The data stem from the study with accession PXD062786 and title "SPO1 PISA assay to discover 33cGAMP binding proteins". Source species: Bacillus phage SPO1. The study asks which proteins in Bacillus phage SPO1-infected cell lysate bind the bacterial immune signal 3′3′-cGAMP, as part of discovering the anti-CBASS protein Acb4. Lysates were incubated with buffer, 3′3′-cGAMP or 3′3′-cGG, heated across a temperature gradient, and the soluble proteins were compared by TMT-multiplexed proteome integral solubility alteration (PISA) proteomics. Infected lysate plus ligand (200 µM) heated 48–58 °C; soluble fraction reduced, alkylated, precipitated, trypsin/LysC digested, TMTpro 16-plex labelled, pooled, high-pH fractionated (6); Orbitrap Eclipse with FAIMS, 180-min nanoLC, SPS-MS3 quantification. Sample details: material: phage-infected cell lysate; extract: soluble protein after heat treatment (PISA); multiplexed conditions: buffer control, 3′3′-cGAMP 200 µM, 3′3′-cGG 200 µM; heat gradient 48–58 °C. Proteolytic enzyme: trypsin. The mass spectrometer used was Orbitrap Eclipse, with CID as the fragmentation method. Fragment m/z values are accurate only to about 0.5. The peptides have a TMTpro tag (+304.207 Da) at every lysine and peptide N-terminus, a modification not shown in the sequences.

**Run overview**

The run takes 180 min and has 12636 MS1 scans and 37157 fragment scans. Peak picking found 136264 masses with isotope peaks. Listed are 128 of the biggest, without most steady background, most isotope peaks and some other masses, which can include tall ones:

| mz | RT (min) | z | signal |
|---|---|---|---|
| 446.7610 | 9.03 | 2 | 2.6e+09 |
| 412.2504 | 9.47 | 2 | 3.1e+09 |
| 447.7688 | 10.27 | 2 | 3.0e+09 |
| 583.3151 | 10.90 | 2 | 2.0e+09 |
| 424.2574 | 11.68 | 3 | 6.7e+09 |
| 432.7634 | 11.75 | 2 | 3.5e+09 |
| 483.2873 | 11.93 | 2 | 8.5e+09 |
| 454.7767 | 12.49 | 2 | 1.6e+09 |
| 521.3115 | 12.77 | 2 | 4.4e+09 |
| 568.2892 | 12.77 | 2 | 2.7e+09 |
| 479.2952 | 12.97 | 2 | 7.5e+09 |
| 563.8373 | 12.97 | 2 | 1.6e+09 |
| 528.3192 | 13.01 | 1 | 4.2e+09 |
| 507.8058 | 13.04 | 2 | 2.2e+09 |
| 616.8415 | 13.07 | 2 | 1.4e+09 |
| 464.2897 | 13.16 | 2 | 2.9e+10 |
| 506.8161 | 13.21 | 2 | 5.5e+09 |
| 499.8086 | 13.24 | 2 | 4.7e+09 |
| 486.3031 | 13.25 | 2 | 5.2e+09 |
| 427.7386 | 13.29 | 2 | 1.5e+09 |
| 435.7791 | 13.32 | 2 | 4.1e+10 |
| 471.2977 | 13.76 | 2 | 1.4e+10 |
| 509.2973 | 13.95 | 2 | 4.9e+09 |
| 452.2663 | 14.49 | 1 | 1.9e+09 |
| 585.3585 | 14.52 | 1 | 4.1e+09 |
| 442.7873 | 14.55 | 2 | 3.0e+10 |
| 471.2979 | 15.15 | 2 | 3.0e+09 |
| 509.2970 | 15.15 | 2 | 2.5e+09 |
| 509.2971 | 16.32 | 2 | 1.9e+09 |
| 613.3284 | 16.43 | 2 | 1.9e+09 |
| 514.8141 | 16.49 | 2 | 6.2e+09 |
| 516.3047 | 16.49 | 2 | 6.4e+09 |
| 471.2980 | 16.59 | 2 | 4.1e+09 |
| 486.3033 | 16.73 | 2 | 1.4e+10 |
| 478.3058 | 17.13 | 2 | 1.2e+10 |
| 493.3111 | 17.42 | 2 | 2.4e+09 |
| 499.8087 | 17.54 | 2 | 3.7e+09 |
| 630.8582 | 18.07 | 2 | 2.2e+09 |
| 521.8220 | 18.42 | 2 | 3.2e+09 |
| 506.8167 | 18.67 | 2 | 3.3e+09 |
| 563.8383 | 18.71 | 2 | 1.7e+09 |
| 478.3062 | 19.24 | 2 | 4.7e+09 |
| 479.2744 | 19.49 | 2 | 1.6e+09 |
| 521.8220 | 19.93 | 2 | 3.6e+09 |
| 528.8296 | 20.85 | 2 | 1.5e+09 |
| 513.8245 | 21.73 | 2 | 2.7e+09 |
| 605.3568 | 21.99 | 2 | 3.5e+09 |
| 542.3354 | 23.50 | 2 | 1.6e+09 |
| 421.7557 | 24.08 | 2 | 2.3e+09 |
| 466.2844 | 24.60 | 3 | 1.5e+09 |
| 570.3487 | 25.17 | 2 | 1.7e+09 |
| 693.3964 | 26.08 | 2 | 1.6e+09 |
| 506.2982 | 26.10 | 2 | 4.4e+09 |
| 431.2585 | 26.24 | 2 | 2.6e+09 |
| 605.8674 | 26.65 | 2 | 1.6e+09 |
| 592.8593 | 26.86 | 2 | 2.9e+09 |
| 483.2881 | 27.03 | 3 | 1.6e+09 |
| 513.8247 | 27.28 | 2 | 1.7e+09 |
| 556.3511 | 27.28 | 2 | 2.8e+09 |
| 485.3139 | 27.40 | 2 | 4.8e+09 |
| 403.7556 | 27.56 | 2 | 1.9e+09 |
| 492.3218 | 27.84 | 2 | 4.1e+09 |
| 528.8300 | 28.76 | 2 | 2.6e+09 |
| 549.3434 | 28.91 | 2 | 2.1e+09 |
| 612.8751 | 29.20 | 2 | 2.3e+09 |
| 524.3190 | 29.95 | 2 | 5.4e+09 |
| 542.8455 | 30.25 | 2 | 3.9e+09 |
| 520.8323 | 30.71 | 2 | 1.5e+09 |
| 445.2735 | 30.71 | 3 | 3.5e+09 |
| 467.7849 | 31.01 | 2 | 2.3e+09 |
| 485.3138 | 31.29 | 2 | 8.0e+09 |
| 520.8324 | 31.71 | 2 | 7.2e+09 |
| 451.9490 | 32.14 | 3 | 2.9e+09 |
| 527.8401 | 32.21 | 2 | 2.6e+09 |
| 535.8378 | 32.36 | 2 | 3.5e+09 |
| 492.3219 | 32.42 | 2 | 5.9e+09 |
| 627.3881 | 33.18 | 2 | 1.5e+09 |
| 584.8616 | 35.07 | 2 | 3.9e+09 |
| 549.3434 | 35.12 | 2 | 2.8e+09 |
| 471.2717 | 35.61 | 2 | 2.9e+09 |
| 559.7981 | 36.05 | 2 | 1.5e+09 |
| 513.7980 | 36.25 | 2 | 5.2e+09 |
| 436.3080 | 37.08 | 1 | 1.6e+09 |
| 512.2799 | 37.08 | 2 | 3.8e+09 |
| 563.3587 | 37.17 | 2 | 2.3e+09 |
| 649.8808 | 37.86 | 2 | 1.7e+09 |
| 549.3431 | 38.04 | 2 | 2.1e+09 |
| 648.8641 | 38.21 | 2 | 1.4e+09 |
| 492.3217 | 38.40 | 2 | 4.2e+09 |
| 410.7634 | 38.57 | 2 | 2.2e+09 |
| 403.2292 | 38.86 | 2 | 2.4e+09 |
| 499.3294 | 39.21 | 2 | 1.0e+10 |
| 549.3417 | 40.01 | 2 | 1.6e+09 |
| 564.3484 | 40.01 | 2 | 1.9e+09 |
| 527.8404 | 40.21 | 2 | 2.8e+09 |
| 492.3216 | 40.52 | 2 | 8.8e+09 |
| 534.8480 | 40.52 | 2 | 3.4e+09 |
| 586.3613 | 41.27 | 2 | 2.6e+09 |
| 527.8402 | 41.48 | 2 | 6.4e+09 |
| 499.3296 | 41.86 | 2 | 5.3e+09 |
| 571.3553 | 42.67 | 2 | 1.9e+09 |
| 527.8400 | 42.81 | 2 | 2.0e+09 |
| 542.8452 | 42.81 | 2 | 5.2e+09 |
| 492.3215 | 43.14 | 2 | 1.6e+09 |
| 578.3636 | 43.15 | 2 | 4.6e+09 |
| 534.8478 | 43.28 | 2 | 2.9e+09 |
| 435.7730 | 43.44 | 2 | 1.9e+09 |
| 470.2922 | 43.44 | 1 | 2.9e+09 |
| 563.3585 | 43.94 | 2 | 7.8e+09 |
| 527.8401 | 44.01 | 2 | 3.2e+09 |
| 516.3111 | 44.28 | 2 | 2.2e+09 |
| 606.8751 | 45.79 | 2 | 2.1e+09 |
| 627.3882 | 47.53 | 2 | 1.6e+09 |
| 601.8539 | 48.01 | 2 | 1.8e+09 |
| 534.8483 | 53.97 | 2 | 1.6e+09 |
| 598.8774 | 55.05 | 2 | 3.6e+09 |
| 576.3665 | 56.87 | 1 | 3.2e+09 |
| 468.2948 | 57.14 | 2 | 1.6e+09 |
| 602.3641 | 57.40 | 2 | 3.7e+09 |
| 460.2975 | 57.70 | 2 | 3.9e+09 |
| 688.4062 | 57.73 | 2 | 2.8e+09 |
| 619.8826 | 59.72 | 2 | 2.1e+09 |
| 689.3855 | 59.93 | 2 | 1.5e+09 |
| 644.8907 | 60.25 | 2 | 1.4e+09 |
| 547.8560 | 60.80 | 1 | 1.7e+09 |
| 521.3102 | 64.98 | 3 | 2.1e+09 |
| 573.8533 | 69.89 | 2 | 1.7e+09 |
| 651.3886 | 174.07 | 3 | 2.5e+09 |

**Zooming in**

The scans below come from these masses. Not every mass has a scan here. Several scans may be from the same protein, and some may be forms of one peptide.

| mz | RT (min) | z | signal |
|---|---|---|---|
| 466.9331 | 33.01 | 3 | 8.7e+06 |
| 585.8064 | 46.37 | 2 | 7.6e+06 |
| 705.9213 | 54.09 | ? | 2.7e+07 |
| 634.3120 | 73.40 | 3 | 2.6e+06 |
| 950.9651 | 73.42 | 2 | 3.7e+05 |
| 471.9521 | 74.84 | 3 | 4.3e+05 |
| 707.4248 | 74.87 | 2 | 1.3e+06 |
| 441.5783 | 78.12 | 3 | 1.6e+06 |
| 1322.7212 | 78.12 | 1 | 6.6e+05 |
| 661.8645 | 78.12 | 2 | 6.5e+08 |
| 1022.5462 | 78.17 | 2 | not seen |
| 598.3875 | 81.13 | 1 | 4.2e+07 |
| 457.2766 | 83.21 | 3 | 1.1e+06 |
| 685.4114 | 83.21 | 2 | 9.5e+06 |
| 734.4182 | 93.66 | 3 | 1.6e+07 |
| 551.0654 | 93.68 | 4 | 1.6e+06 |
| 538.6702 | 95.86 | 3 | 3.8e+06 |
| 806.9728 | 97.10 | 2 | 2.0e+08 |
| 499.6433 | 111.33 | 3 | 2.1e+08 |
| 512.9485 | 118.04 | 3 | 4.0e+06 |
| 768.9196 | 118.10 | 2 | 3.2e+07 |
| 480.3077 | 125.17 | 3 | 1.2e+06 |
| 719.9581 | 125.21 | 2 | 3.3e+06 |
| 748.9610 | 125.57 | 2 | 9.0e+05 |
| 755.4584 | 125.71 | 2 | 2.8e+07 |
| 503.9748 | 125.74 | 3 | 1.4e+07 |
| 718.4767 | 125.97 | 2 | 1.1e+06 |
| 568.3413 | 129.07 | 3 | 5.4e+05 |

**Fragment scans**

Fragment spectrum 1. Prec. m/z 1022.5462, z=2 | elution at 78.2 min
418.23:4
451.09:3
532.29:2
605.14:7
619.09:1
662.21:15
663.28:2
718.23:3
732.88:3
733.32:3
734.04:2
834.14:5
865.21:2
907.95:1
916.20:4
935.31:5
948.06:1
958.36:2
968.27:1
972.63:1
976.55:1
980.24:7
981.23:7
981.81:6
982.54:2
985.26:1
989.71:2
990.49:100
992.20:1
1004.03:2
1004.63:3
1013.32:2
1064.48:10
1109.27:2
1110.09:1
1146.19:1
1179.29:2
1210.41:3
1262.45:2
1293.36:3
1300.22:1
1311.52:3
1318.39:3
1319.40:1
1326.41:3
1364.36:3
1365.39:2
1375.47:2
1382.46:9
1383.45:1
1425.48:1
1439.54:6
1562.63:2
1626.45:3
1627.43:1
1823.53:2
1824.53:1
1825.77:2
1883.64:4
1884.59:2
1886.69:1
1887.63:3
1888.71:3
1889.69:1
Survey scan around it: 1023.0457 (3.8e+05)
Peak assignments: 451.09 (y1 +K), 605.14 (y3 +PG), 662.21 (y4 +G), 733.32 (y5 +A), 935.31 (y7 +TT), 1064.48 (y8 +E), 1179.29 (y9 +D), 1326.41 (y10 +M(+15.99)), 1626.45 (y13 +NSV), 418.23 (b1 +I), 718.23 (b4 +NSV), 980.24 (b6 +M(+15.99)D), 1210.41 (b8 +ET), 1311.52 (b9 +T), 1382.46 (b10 +A), 1439.54 (b11 +G), 1293.36 (b9-H2O), 1364.36 (b10-H2O), 1013.32 (parent-H2O^2), 663.28 (y4+i), 1383.45 (b10+i), 1627.43 (y13+i)
Sequence: INSVM(+15.99)DETTAGPGK (0.99)

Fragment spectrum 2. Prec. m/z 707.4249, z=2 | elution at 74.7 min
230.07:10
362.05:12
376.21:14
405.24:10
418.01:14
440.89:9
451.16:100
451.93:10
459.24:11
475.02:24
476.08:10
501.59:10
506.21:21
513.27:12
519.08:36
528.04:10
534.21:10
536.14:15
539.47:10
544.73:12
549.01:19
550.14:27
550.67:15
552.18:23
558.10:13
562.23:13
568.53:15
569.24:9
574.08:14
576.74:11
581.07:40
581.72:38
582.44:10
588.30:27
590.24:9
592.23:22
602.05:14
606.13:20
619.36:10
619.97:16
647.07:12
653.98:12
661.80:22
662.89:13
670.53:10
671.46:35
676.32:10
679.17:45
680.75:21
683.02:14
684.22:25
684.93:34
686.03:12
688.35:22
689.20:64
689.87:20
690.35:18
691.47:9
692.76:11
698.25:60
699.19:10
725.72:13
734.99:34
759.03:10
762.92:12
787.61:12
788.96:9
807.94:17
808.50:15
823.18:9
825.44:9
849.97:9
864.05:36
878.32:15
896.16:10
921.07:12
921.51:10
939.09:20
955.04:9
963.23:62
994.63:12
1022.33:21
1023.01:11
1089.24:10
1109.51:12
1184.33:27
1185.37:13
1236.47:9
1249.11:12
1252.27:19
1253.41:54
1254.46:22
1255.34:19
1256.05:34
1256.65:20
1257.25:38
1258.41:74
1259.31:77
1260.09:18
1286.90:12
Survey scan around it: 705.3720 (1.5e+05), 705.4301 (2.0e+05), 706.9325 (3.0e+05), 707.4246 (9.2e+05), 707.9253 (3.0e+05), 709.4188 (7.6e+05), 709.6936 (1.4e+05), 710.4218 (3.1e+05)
Peak assignments: 451.16 (y1 +K), 550.14 (y2 +V), 679.17 (y3 +E), 921.51 (y5 +LE), 1022.33 (y6 +T), 606.13 (b3 +STL), 734.99 (b4 +E), 864.05 (b5 +E), 963.23 (b6 +V), 475.02 (b2-H2O), 698.25 (parent-H2O^2), 476.08 (b2-H2O+i)
Sequence: STLEEVK (0.95)

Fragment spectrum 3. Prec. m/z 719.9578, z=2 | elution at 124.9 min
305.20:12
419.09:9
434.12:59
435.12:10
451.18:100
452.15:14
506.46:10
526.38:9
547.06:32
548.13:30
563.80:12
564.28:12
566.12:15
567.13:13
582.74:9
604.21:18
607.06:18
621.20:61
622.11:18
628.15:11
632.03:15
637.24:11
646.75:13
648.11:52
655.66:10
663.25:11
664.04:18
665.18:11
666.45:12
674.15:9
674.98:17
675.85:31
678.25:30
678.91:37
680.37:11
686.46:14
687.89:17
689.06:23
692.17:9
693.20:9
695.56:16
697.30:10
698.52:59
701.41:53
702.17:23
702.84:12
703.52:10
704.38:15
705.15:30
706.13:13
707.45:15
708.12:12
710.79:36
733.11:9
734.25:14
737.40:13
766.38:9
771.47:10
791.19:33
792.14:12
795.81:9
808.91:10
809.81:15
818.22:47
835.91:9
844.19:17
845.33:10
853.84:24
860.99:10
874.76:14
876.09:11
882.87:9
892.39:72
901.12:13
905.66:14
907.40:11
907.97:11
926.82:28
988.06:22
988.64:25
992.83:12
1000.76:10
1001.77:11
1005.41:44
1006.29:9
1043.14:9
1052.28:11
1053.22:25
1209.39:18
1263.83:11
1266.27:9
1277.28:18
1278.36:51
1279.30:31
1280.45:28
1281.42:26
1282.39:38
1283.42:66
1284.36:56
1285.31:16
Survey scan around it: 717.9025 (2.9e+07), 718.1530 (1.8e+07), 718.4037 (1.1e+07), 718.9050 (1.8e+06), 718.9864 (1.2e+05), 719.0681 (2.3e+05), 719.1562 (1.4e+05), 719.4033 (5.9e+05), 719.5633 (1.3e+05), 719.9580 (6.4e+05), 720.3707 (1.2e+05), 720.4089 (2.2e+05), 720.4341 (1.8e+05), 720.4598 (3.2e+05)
Peak assignments: 451.18 (y1 +K), 564.28 (y2 +L), 621.20 (y3 +G), 734.25 (y4 +L), 791.19 (y5 +G), 892.39 (y6 +T), 1005.41 (y7 +I), 434.12 (b1 +E), 547.06 (b2 +I), 648.11 (b3 +T), 705.15 (b4 +G), 818.22 (b5 +L), 604.21 (y3-NH3), 710.79 (parent-H2O^2), 435.12 (b1+i), 452.15 (y1+i), 622.11 (y3+i), 706.13 (b4+i), 792.14 (y5+i), 1006.29 (y7+i)
Sequence: EITGLGLK (0.99)

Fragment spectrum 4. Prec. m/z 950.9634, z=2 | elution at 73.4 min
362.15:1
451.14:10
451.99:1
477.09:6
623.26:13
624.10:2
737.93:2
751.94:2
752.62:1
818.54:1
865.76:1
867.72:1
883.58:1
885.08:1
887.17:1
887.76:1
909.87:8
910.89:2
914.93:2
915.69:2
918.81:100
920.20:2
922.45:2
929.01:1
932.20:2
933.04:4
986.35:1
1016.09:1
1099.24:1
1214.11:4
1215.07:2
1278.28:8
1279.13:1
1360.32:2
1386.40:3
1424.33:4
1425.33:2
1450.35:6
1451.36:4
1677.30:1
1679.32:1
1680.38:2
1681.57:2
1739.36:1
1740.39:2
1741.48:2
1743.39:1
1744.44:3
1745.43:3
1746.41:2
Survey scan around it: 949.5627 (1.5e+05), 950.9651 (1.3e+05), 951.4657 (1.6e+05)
Peak assignments: 451.14 (y1 +K), 623.26 (y3 +GD), 1424.33 (y9), 477.09 (b2 +GD), 1278.28 (b8), 1450.35 (b10 +GD), 451.99 (y1+i), 1279.13 (b8+i), 1425.33 (y9+i), 1451.36 (b10+i)
Sequence: GDFQYTM(+15.99)DGDK (0.99)

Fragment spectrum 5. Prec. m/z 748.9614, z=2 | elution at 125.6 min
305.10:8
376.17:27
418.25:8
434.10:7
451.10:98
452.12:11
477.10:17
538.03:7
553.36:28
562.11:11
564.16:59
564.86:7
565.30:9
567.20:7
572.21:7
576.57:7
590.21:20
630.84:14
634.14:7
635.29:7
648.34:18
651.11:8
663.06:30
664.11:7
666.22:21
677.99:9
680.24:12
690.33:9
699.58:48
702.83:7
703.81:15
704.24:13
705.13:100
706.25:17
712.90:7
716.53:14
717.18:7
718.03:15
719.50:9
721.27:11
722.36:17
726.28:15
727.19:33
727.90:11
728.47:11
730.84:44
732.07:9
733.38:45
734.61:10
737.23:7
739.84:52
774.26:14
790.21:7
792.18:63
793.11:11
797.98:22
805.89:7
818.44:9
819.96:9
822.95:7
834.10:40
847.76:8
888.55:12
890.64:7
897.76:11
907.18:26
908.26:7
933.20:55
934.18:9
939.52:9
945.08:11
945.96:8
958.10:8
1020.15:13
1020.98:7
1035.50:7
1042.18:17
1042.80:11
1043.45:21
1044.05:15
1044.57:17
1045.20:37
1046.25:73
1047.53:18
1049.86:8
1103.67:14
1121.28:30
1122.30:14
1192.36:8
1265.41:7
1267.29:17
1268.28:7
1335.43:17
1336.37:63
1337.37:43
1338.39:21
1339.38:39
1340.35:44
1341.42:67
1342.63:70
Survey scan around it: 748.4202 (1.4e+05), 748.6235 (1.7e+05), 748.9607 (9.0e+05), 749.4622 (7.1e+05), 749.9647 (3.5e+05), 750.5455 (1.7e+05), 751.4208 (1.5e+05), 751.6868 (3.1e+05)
Peak assignments: 451.10 (y1 +K), 564.16 (y2 +L), 663.06 (y3 +V), 792.18 (y4 +E), 907.18 (y5 +D), 1020.15 (y6 +L), 1121.28 (y7 +T), 376.17 (b1 +A), 477.10 (b2 +T), 590.21 (b3 +L), 705.13 (b4 +D), 834.10 (b5 +E), 933.20 (b6 +V), 1046.25 (b7 +L), 434.10 (y1-NH3), 572.21 (b3-H2O), 562.11 (a3), 739.84 (parent-H2O^2), 452.12 (y1+i), 664.11 (y3+i), 706.25 (b4+i), 793.11 (y4+i), 908.26 (y5+i), 934.18 (b6+i), 1020.98 (y6+i), 1122.30 (y7+i)
Sequence: ATLDEVLK (0.99)

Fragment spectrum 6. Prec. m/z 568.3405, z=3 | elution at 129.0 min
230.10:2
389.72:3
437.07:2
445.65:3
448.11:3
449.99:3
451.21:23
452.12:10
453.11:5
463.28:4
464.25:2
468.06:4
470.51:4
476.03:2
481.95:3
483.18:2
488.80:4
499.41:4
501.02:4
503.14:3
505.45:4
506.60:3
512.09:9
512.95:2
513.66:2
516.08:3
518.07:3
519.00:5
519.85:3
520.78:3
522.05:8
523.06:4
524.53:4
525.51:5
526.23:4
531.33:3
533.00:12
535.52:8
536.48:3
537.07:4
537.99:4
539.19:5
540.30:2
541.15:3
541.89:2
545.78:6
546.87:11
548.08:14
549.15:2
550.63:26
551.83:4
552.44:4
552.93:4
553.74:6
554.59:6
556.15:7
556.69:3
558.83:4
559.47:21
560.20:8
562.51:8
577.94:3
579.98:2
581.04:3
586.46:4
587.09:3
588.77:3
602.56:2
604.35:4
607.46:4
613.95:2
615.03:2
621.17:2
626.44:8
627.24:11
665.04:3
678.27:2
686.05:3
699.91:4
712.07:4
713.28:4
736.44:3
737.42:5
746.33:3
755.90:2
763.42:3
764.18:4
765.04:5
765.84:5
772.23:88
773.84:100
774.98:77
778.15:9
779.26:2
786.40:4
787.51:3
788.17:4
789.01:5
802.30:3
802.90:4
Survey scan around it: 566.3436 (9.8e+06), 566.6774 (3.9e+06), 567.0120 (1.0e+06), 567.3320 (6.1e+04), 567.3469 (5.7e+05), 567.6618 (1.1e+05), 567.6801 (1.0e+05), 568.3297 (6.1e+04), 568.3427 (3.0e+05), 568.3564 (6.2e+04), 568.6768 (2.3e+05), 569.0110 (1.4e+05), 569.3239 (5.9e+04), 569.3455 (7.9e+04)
Peak assignments: nothing assigned
Sequence: no peptide assigned

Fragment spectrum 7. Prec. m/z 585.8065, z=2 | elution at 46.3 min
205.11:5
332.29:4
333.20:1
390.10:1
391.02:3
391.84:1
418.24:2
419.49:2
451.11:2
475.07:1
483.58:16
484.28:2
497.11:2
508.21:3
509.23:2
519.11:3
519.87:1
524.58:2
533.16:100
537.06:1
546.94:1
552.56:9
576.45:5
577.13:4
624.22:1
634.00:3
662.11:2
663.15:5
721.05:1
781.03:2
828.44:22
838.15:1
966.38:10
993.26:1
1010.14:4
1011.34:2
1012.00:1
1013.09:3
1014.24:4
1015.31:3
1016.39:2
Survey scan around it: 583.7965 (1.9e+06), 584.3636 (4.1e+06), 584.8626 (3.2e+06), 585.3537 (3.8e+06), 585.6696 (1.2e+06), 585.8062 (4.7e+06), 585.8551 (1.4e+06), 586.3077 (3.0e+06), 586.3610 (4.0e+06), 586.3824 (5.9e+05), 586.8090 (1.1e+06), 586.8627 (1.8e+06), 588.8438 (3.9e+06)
Peak assignments: 205.11 (y2 +VS), 781.03 (b4), 966.38 (b6 +GQ), 519.11 (y5-H2O)
Sequence: SQNFGQVS (0.90)

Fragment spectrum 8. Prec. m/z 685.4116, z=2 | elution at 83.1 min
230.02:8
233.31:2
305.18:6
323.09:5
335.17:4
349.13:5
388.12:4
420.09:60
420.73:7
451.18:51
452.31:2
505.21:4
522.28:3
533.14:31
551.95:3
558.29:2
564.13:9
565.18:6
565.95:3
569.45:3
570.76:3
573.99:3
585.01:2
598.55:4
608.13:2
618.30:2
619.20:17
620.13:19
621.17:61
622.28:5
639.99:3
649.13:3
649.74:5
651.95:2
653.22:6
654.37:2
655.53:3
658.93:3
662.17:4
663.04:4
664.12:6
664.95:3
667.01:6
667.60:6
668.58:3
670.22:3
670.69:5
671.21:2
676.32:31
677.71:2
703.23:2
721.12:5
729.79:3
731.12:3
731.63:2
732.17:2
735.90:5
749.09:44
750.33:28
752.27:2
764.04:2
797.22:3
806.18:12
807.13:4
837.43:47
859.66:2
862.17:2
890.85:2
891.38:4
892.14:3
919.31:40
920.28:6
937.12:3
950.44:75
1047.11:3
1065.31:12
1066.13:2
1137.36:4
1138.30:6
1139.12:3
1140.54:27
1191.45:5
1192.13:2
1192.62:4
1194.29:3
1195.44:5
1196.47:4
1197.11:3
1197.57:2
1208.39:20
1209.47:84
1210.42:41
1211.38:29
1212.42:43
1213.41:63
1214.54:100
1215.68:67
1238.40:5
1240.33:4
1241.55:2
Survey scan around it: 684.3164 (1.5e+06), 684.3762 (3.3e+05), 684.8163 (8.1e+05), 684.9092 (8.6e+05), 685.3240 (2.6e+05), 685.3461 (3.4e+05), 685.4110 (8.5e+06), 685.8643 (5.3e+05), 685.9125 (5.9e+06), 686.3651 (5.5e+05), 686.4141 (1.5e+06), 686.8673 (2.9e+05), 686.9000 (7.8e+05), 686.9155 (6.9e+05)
Peak assignments: 451.18 (y1 +K), 564.13 (y2 +L), 621.17 (y3 +G), 750.33 (y4 +E), 837.43 (y5 +S), 950.44 (y6 +I), 420.09 (b1 +D), 533.14 (b2 +I), 620.13 (b3 +S), 749.09 (b4 +E), 806.18 (b5 +G), 919.31 (b6 +L), 731.12 (b4-H2O), 505.21 (a2), 891.38 (a6), 676.32 (parent-H2O^2), 452.31 (y1+i), 622.28 (y3+i), 807.13 (b5+i), 920.28 (b6+i)
Sequence: DISEGLK (0.98)

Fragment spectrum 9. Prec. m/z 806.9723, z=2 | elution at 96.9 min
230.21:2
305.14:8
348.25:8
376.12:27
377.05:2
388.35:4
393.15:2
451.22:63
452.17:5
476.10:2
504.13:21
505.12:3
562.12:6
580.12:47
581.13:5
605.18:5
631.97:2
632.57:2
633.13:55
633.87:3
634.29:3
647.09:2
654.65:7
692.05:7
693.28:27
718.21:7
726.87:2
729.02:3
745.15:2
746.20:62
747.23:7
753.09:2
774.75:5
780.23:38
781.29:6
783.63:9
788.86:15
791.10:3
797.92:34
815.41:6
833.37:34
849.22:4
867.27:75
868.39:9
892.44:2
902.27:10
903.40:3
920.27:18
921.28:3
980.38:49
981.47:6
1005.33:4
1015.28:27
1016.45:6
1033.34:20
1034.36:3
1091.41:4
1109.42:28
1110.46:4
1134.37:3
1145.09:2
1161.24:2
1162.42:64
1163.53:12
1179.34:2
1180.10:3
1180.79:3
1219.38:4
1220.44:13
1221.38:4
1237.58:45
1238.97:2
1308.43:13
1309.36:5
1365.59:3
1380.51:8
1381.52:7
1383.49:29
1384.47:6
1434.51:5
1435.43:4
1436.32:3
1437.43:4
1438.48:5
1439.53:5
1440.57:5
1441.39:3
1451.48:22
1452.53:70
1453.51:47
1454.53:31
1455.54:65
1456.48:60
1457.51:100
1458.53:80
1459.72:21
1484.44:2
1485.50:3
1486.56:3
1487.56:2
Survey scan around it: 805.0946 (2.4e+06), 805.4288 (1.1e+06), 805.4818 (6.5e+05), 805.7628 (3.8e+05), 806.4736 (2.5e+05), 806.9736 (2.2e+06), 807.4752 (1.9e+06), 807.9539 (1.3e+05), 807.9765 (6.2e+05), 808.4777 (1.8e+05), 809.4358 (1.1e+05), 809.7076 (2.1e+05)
Peak assignments: 451.22 (y1 +K), 580.12 (y2 +E), 693.28 (y3 +L), 780.23 (y4 +S), 867.27 (y5 +S), 980.38 (y6 +L), 1109.42 (y7 +E), 1237.58 (y8 +Q), 376.12 (b1 +A), 504.13 (b2 +Q), 633.13 (b3 +E), 746.20 (b4 +L), 833.37 (b5 +S), 920.27 (b6 +S), 1033.34 (b7 +L), 1162.42 (b8 +E), 562.12 (y2-H2O), 849.22 (y5-H2O), 1091.41 (y7-H2O), 1219.38 (y8-H2O), 1220.44 (y8-NH3), 902.27 (b6-H2O), 1015.28 (b7-H2O), 476.10 (a2), 605.18 (a3), 718.21 (a4), 797.92 (parent-H2O^2), 377.05 (b1+i), 452.17 (y1+i), 505.12 (b2+i), 581.13 (y2+i), 747.23 (b4+i), 781.29 (y4+i), 868.39 (y5+i), 921.28 (b6+i), 981.47 (y6+i), 1034.36 (b7+i), 1110.46 (y7+i), 1163.53 (b8+i), 1221.38 (y8-NH3+i)
Sequence: AQELSSLEK (0.99)

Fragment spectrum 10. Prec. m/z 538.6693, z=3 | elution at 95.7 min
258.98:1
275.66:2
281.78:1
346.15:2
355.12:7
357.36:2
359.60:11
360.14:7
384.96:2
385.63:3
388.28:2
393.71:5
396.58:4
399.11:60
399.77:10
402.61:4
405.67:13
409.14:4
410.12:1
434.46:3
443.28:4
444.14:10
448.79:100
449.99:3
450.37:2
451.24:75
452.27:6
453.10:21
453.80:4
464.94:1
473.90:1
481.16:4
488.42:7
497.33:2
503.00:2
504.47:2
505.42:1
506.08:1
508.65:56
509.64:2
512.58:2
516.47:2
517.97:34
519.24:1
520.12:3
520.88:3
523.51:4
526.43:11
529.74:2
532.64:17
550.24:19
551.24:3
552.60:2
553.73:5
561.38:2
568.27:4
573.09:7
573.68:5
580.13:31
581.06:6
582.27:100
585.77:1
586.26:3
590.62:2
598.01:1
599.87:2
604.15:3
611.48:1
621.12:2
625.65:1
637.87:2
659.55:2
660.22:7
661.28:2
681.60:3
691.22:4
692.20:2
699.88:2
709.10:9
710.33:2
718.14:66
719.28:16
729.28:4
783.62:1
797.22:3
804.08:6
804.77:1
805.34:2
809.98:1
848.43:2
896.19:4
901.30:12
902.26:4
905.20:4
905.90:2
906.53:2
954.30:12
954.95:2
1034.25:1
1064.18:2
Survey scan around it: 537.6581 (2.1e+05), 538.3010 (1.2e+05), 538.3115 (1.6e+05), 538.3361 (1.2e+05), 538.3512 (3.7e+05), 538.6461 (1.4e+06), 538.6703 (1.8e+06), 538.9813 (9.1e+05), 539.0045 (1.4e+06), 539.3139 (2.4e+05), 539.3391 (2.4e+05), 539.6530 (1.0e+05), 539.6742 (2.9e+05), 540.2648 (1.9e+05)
Peak assignments: 451.24 (y1 +K), 718.14 (y4 +PIG), 359.60 (y4^2), 409.14 (y5^2 +V), 954.30 (y6 +H), 660.22 (b4), 797.22 (b5 +H), 399.11 (b5^2), 448.79 (b6^2 +V), 497.33 (b7^2 +P), 553.73 (b8^2 +I), 582.27 (b9^2 +G), 532.64 (parent-H2O^3), 452.27 (y1+i), 661.28 (b4+i), 719.28 (y4+i)
Sequence: AGNIHVPIGK (0.90)

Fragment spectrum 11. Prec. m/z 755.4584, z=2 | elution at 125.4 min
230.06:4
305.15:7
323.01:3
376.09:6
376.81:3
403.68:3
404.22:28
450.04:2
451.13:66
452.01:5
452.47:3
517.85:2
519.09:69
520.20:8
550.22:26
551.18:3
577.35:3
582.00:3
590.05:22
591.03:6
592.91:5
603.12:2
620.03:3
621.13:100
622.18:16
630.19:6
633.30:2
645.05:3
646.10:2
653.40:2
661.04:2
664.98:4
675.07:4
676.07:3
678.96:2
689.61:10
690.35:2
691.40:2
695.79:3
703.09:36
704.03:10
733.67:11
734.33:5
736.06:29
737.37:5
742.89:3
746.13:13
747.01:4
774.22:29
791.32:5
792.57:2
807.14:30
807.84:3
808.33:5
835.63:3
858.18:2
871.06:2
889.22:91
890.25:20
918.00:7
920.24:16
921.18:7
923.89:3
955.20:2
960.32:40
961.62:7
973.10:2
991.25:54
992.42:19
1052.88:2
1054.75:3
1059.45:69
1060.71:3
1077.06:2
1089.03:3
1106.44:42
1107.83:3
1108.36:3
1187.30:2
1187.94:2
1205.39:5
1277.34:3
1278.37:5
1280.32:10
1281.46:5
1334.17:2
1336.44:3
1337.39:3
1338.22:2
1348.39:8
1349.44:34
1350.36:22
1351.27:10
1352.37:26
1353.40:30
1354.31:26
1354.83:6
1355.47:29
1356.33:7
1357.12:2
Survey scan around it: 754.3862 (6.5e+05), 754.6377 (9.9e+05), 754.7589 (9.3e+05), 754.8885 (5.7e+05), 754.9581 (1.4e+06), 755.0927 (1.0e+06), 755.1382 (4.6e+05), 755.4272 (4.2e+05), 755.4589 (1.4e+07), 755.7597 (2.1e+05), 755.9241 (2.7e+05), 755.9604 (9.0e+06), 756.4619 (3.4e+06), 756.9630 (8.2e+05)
Peak assignments: 451.13 (y1 +K), 550.22 (y2 +V), 621.13 (y3 +A), 736.06 (y4 +D), 807.14 (y5 +A), 920.24 (y6 +L), 991.25 (y7 +A), 1106.44 (y8 +D), 519.09 (b2 +VD), 590.05 (b3 +A), 703.09 (b4 +L), 774.22 (b5 +A), 889.22 (b6 +D), 960.32 (b7 +A), 1059.45 (b8 +V), 603.12 (y3-H2O), 376.09 (a1), 404.22 (b1 or y5^2), 746.13 (parent-H2O^2), 452.01 (y1+i), 520.20 (b2+i), 551.18 (y2+i), 591.03 (b3+i), 622.18 (y3+i), 704.03 (b4+i), 890.25 (b6+i), 921.18 (y6+i), 992.42 (y7+i)
Sequence: VDALADAVK (0.99)

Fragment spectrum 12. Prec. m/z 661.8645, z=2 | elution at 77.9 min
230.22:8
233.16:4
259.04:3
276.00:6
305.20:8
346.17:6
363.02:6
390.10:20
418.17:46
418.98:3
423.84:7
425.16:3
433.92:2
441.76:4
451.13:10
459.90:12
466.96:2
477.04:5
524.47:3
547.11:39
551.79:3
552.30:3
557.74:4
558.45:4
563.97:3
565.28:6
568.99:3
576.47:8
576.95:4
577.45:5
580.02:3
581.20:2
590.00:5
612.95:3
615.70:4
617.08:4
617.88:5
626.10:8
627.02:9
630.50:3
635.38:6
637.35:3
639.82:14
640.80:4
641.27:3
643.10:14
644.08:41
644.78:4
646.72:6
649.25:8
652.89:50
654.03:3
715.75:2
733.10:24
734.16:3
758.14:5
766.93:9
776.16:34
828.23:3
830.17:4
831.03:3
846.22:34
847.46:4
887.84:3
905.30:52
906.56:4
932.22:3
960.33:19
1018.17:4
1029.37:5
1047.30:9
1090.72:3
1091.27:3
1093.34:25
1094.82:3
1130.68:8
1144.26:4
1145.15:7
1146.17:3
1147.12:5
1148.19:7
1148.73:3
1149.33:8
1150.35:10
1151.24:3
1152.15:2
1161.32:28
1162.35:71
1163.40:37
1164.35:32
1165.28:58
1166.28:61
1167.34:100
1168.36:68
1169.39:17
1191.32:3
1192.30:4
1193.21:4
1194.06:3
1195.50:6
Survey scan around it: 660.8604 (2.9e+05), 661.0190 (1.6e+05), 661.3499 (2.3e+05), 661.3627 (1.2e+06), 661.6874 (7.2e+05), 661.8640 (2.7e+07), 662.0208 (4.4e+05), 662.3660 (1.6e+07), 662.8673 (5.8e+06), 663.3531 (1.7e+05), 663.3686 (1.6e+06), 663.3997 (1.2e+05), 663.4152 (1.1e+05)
Peak assignments: 276.00 (y2 +TR), 363.02 (y3 +S), 477.04 (y4 +N), 776.16 (y7 +DAL), 905.30 (y8 +E), 418.17 (b1 +I), 547.11 (b2 +E), 733.10 (b4 +DA), 846.22 (b5 +L), 960.33 (b6 +N), 1047.30 (b7 +S), 459.90 (y4-NH3), 230.22 (y4-H2O^2), 643.10 (y6-H2O), 758.14 (y7-H2O), 644.08 (b3-H2O), 828.23 (b5-H2O), 1029.37 (b7-H2O), 390.10 (a1), 652.89 (parent-H2O^2), 418.98 (b1+i), 734.16 (b4+i)
Sequence: IEDALNSTR (0.99)

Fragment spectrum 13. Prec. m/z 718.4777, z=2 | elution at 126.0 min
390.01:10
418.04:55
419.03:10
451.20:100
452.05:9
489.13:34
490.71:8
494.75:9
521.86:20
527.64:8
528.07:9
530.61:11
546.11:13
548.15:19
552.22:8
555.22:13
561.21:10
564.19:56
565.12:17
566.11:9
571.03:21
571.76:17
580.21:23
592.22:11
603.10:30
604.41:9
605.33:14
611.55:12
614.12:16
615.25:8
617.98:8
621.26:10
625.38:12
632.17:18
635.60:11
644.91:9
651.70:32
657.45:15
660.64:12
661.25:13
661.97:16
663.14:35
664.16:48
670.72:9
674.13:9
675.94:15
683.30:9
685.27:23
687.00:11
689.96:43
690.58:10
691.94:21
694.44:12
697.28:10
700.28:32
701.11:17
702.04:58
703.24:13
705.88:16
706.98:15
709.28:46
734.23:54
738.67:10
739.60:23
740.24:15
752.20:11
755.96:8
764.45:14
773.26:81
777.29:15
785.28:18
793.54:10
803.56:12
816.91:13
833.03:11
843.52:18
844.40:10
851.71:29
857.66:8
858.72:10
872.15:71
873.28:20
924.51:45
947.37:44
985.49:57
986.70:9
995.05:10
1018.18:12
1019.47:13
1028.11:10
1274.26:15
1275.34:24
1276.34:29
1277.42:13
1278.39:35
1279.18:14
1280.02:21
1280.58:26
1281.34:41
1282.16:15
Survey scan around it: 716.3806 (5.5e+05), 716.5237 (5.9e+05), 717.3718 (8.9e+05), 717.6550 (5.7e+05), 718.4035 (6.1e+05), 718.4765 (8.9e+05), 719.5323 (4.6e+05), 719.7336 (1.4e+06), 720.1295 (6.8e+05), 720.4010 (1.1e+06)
Peak assignments: 451.20 (y1 +K), 564.19 (y2 +I), 663.14 (y3 +V), 734.23 (y4 +A), 947.37 (y7 +GGV), 418.04 (b1 +L), 489.13 (b2 +A), 546.11 (b3 +G), 603.10 (b4 +G), 773.26 (b6 +VA), 985.49 (b8 +VI), 528.07 (b3-H2O), 390.01 (a1), 709.28 (parent-H2O^2), 419.03 (b1+i), 452.05 (y1+i), 565.12 (y2+i)
Sequence: LAGGVAVIK (0.99)

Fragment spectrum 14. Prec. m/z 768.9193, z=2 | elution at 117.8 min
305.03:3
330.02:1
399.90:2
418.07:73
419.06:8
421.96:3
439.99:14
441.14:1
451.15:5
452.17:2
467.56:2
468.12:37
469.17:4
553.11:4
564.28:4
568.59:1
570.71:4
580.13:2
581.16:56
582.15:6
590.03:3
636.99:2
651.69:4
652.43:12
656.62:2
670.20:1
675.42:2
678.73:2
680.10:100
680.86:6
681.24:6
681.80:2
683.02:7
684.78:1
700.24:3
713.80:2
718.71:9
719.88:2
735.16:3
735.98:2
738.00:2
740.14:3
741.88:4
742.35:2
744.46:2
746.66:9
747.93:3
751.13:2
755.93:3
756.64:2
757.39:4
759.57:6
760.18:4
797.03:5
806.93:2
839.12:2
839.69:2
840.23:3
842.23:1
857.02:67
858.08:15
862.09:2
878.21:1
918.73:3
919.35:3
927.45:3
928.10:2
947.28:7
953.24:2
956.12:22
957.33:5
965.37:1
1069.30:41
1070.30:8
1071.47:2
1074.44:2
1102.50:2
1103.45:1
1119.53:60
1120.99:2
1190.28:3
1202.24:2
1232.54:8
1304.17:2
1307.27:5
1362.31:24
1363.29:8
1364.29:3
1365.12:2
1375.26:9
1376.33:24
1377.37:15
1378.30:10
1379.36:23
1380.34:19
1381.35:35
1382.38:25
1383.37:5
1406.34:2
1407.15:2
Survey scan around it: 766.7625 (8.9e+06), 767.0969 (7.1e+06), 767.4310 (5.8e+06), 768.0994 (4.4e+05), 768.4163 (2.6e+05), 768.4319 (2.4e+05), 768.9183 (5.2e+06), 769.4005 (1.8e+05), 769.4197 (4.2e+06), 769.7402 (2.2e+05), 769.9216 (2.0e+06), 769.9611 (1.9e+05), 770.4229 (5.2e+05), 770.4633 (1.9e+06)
Peak assignments: 418.07 (y4), 590.03 (y6 +GD), 857.02 (y9 +PGL), 956.12 (y10 +V), 1069.30 (y11 +I), 468.12 (b1 +Y), 581.16 (b2 +I), 680.10 (b3 +V), 947.28 (b6 +PGL), 1119.53 (b8 +GD), 1362.31 (b11 +AGD), 840.23 (y9-NH3), 439.99 (a1), 553.11 (a2), 652.43 (a3), 919.35 (a6), 419.06 (y4+i), 469.17 (b1+i), 582.15 (b2+i), 858.08 (y9+i), 1070.30 (y11+i), 1363.29 (b11+i)
Sequence: YIVPGLGDAGDR (0.99)

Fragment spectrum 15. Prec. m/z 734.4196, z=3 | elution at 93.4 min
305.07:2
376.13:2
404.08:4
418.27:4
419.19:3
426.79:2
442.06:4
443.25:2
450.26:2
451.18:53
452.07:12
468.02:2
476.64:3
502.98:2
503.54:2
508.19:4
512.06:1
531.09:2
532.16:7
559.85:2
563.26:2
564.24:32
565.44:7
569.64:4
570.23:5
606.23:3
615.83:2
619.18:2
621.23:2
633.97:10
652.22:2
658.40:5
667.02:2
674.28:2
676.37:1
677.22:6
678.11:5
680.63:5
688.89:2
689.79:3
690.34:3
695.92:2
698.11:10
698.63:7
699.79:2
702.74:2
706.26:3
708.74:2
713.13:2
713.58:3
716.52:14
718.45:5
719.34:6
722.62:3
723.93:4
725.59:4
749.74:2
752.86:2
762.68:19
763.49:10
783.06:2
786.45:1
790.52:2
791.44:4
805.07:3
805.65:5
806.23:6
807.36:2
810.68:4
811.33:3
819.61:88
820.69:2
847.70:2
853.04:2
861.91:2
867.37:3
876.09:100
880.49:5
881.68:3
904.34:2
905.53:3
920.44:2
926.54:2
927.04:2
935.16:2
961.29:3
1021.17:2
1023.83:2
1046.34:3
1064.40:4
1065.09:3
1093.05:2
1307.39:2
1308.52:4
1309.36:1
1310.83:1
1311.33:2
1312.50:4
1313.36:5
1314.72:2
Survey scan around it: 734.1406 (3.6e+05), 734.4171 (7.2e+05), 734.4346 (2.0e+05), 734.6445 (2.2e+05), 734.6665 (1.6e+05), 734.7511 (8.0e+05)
Peak assignments: 451.18 (y1 +K), 564.24 (y2 +I), 677.22 (y3 +L), 806.23 (y4 +E), 880.49 (y13^2), 442.06 (b1 +H), 652.22 (b3 +PL), 569.64 (b8^2), 633.97 (b9^2 +Q), 698.11 (b10^2 +E), 762.68 (b11^2 +E), 819.61 (b12^2 +L), 876.09 (b13^2 +I), 452.07 (y1+i), 807.36 (y4+i)
Sequence: HPLAQTADQEELIK (0.99)

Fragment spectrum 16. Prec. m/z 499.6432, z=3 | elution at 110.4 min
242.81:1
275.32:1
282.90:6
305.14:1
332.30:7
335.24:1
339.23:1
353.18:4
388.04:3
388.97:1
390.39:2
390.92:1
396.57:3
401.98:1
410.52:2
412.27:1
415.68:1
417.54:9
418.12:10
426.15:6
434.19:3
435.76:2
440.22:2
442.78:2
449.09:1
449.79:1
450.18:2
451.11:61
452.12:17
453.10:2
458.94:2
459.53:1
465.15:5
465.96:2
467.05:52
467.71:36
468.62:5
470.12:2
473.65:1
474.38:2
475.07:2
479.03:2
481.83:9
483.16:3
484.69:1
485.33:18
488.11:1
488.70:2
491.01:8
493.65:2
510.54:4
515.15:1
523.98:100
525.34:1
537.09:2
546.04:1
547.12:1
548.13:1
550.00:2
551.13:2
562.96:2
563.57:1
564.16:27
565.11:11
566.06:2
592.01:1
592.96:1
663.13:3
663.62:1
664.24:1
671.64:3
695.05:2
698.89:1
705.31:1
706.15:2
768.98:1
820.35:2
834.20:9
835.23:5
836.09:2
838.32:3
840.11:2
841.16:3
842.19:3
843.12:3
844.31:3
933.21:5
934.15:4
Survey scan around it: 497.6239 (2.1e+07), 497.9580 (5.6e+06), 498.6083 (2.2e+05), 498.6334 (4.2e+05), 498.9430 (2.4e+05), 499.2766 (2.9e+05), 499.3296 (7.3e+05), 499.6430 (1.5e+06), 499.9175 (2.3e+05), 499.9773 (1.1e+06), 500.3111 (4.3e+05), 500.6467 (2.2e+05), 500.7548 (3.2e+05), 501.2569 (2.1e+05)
The same neutral mass as scan 5, in a different charge state, but 15 min earlier. The peaks in common include that scan's b5, b6, y1, y2 and y3.
Peak assignments: 451.11 (y1 +K), 564.16 (y2 +L), 663.13 (y3 +V), 396.57 (y4^2 +E), 510.54 (y6^2 +LD), 353.18 (b4^2), 834.20 (b5 +E), 418.12 (b5^2), 933.21 (b6 +V), 467.05 (b6^2), 523.98 (b7^2 +L), 434.19 (y1-NH3), 452.12 (y1+i), 565.11 (y2+i), 835.23 (b5+i)
Sequence: ATLDEVLK (0.95)

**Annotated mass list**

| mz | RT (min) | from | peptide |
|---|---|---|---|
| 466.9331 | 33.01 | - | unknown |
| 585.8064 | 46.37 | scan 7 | SQNFGQVS |
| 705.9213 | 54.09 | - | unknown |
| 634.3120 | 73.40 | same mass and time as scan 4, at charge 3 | GDFQYTM(+15.99)DGDK |
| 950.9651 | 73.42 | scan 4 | GDFQYTM(+15.99)DGDK |
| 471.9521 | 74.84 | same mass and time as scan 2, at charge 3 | STLEEVK |
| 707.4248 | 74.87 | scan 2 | STLEEVK |
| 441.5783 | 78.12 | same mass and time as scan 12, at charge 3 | IEDALNSTR |
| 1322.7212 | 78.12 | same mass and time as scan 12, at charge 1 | IEDALNSTR |
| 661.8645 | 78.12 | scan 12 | IEDALNSTR |
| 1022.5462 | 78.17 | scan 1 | INSVM(+15.99)DETTAGPGK |
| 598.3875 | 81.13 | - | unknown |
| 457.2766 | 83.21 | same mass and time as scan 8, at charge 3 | DISEGLK |
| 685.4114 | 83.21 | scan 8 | DISEGLK |
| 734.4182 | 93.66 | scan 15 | HPLAQTADQEELIK |
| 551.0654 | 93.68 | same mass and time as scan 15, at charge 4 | HPLAQTADQEELIK |
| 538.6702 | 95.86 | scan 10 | AGNIHVPIGK |
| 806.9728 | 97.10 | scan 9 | AQELSSLEK |
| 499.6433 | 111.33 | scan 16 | ATLDEVLK |
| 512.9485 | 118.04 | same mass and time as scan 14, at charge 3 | YIVPGLGDAGDR |
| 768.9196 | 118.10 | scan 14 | YIVPGLGDAGDR |
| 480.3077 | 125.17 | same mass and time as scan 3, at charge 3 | EITGLGLK |
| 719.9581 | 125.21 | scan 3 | EITGLGLK |
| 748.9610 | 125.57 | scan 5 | ATLDEVLK |
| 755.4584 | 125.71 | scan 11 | VDALADAVK |
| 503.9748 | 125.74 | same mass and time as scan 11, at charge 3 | VDALADAVK |
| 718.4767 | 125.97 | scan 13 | LAGGVAVIK |
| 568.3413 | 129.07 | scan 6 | unknown |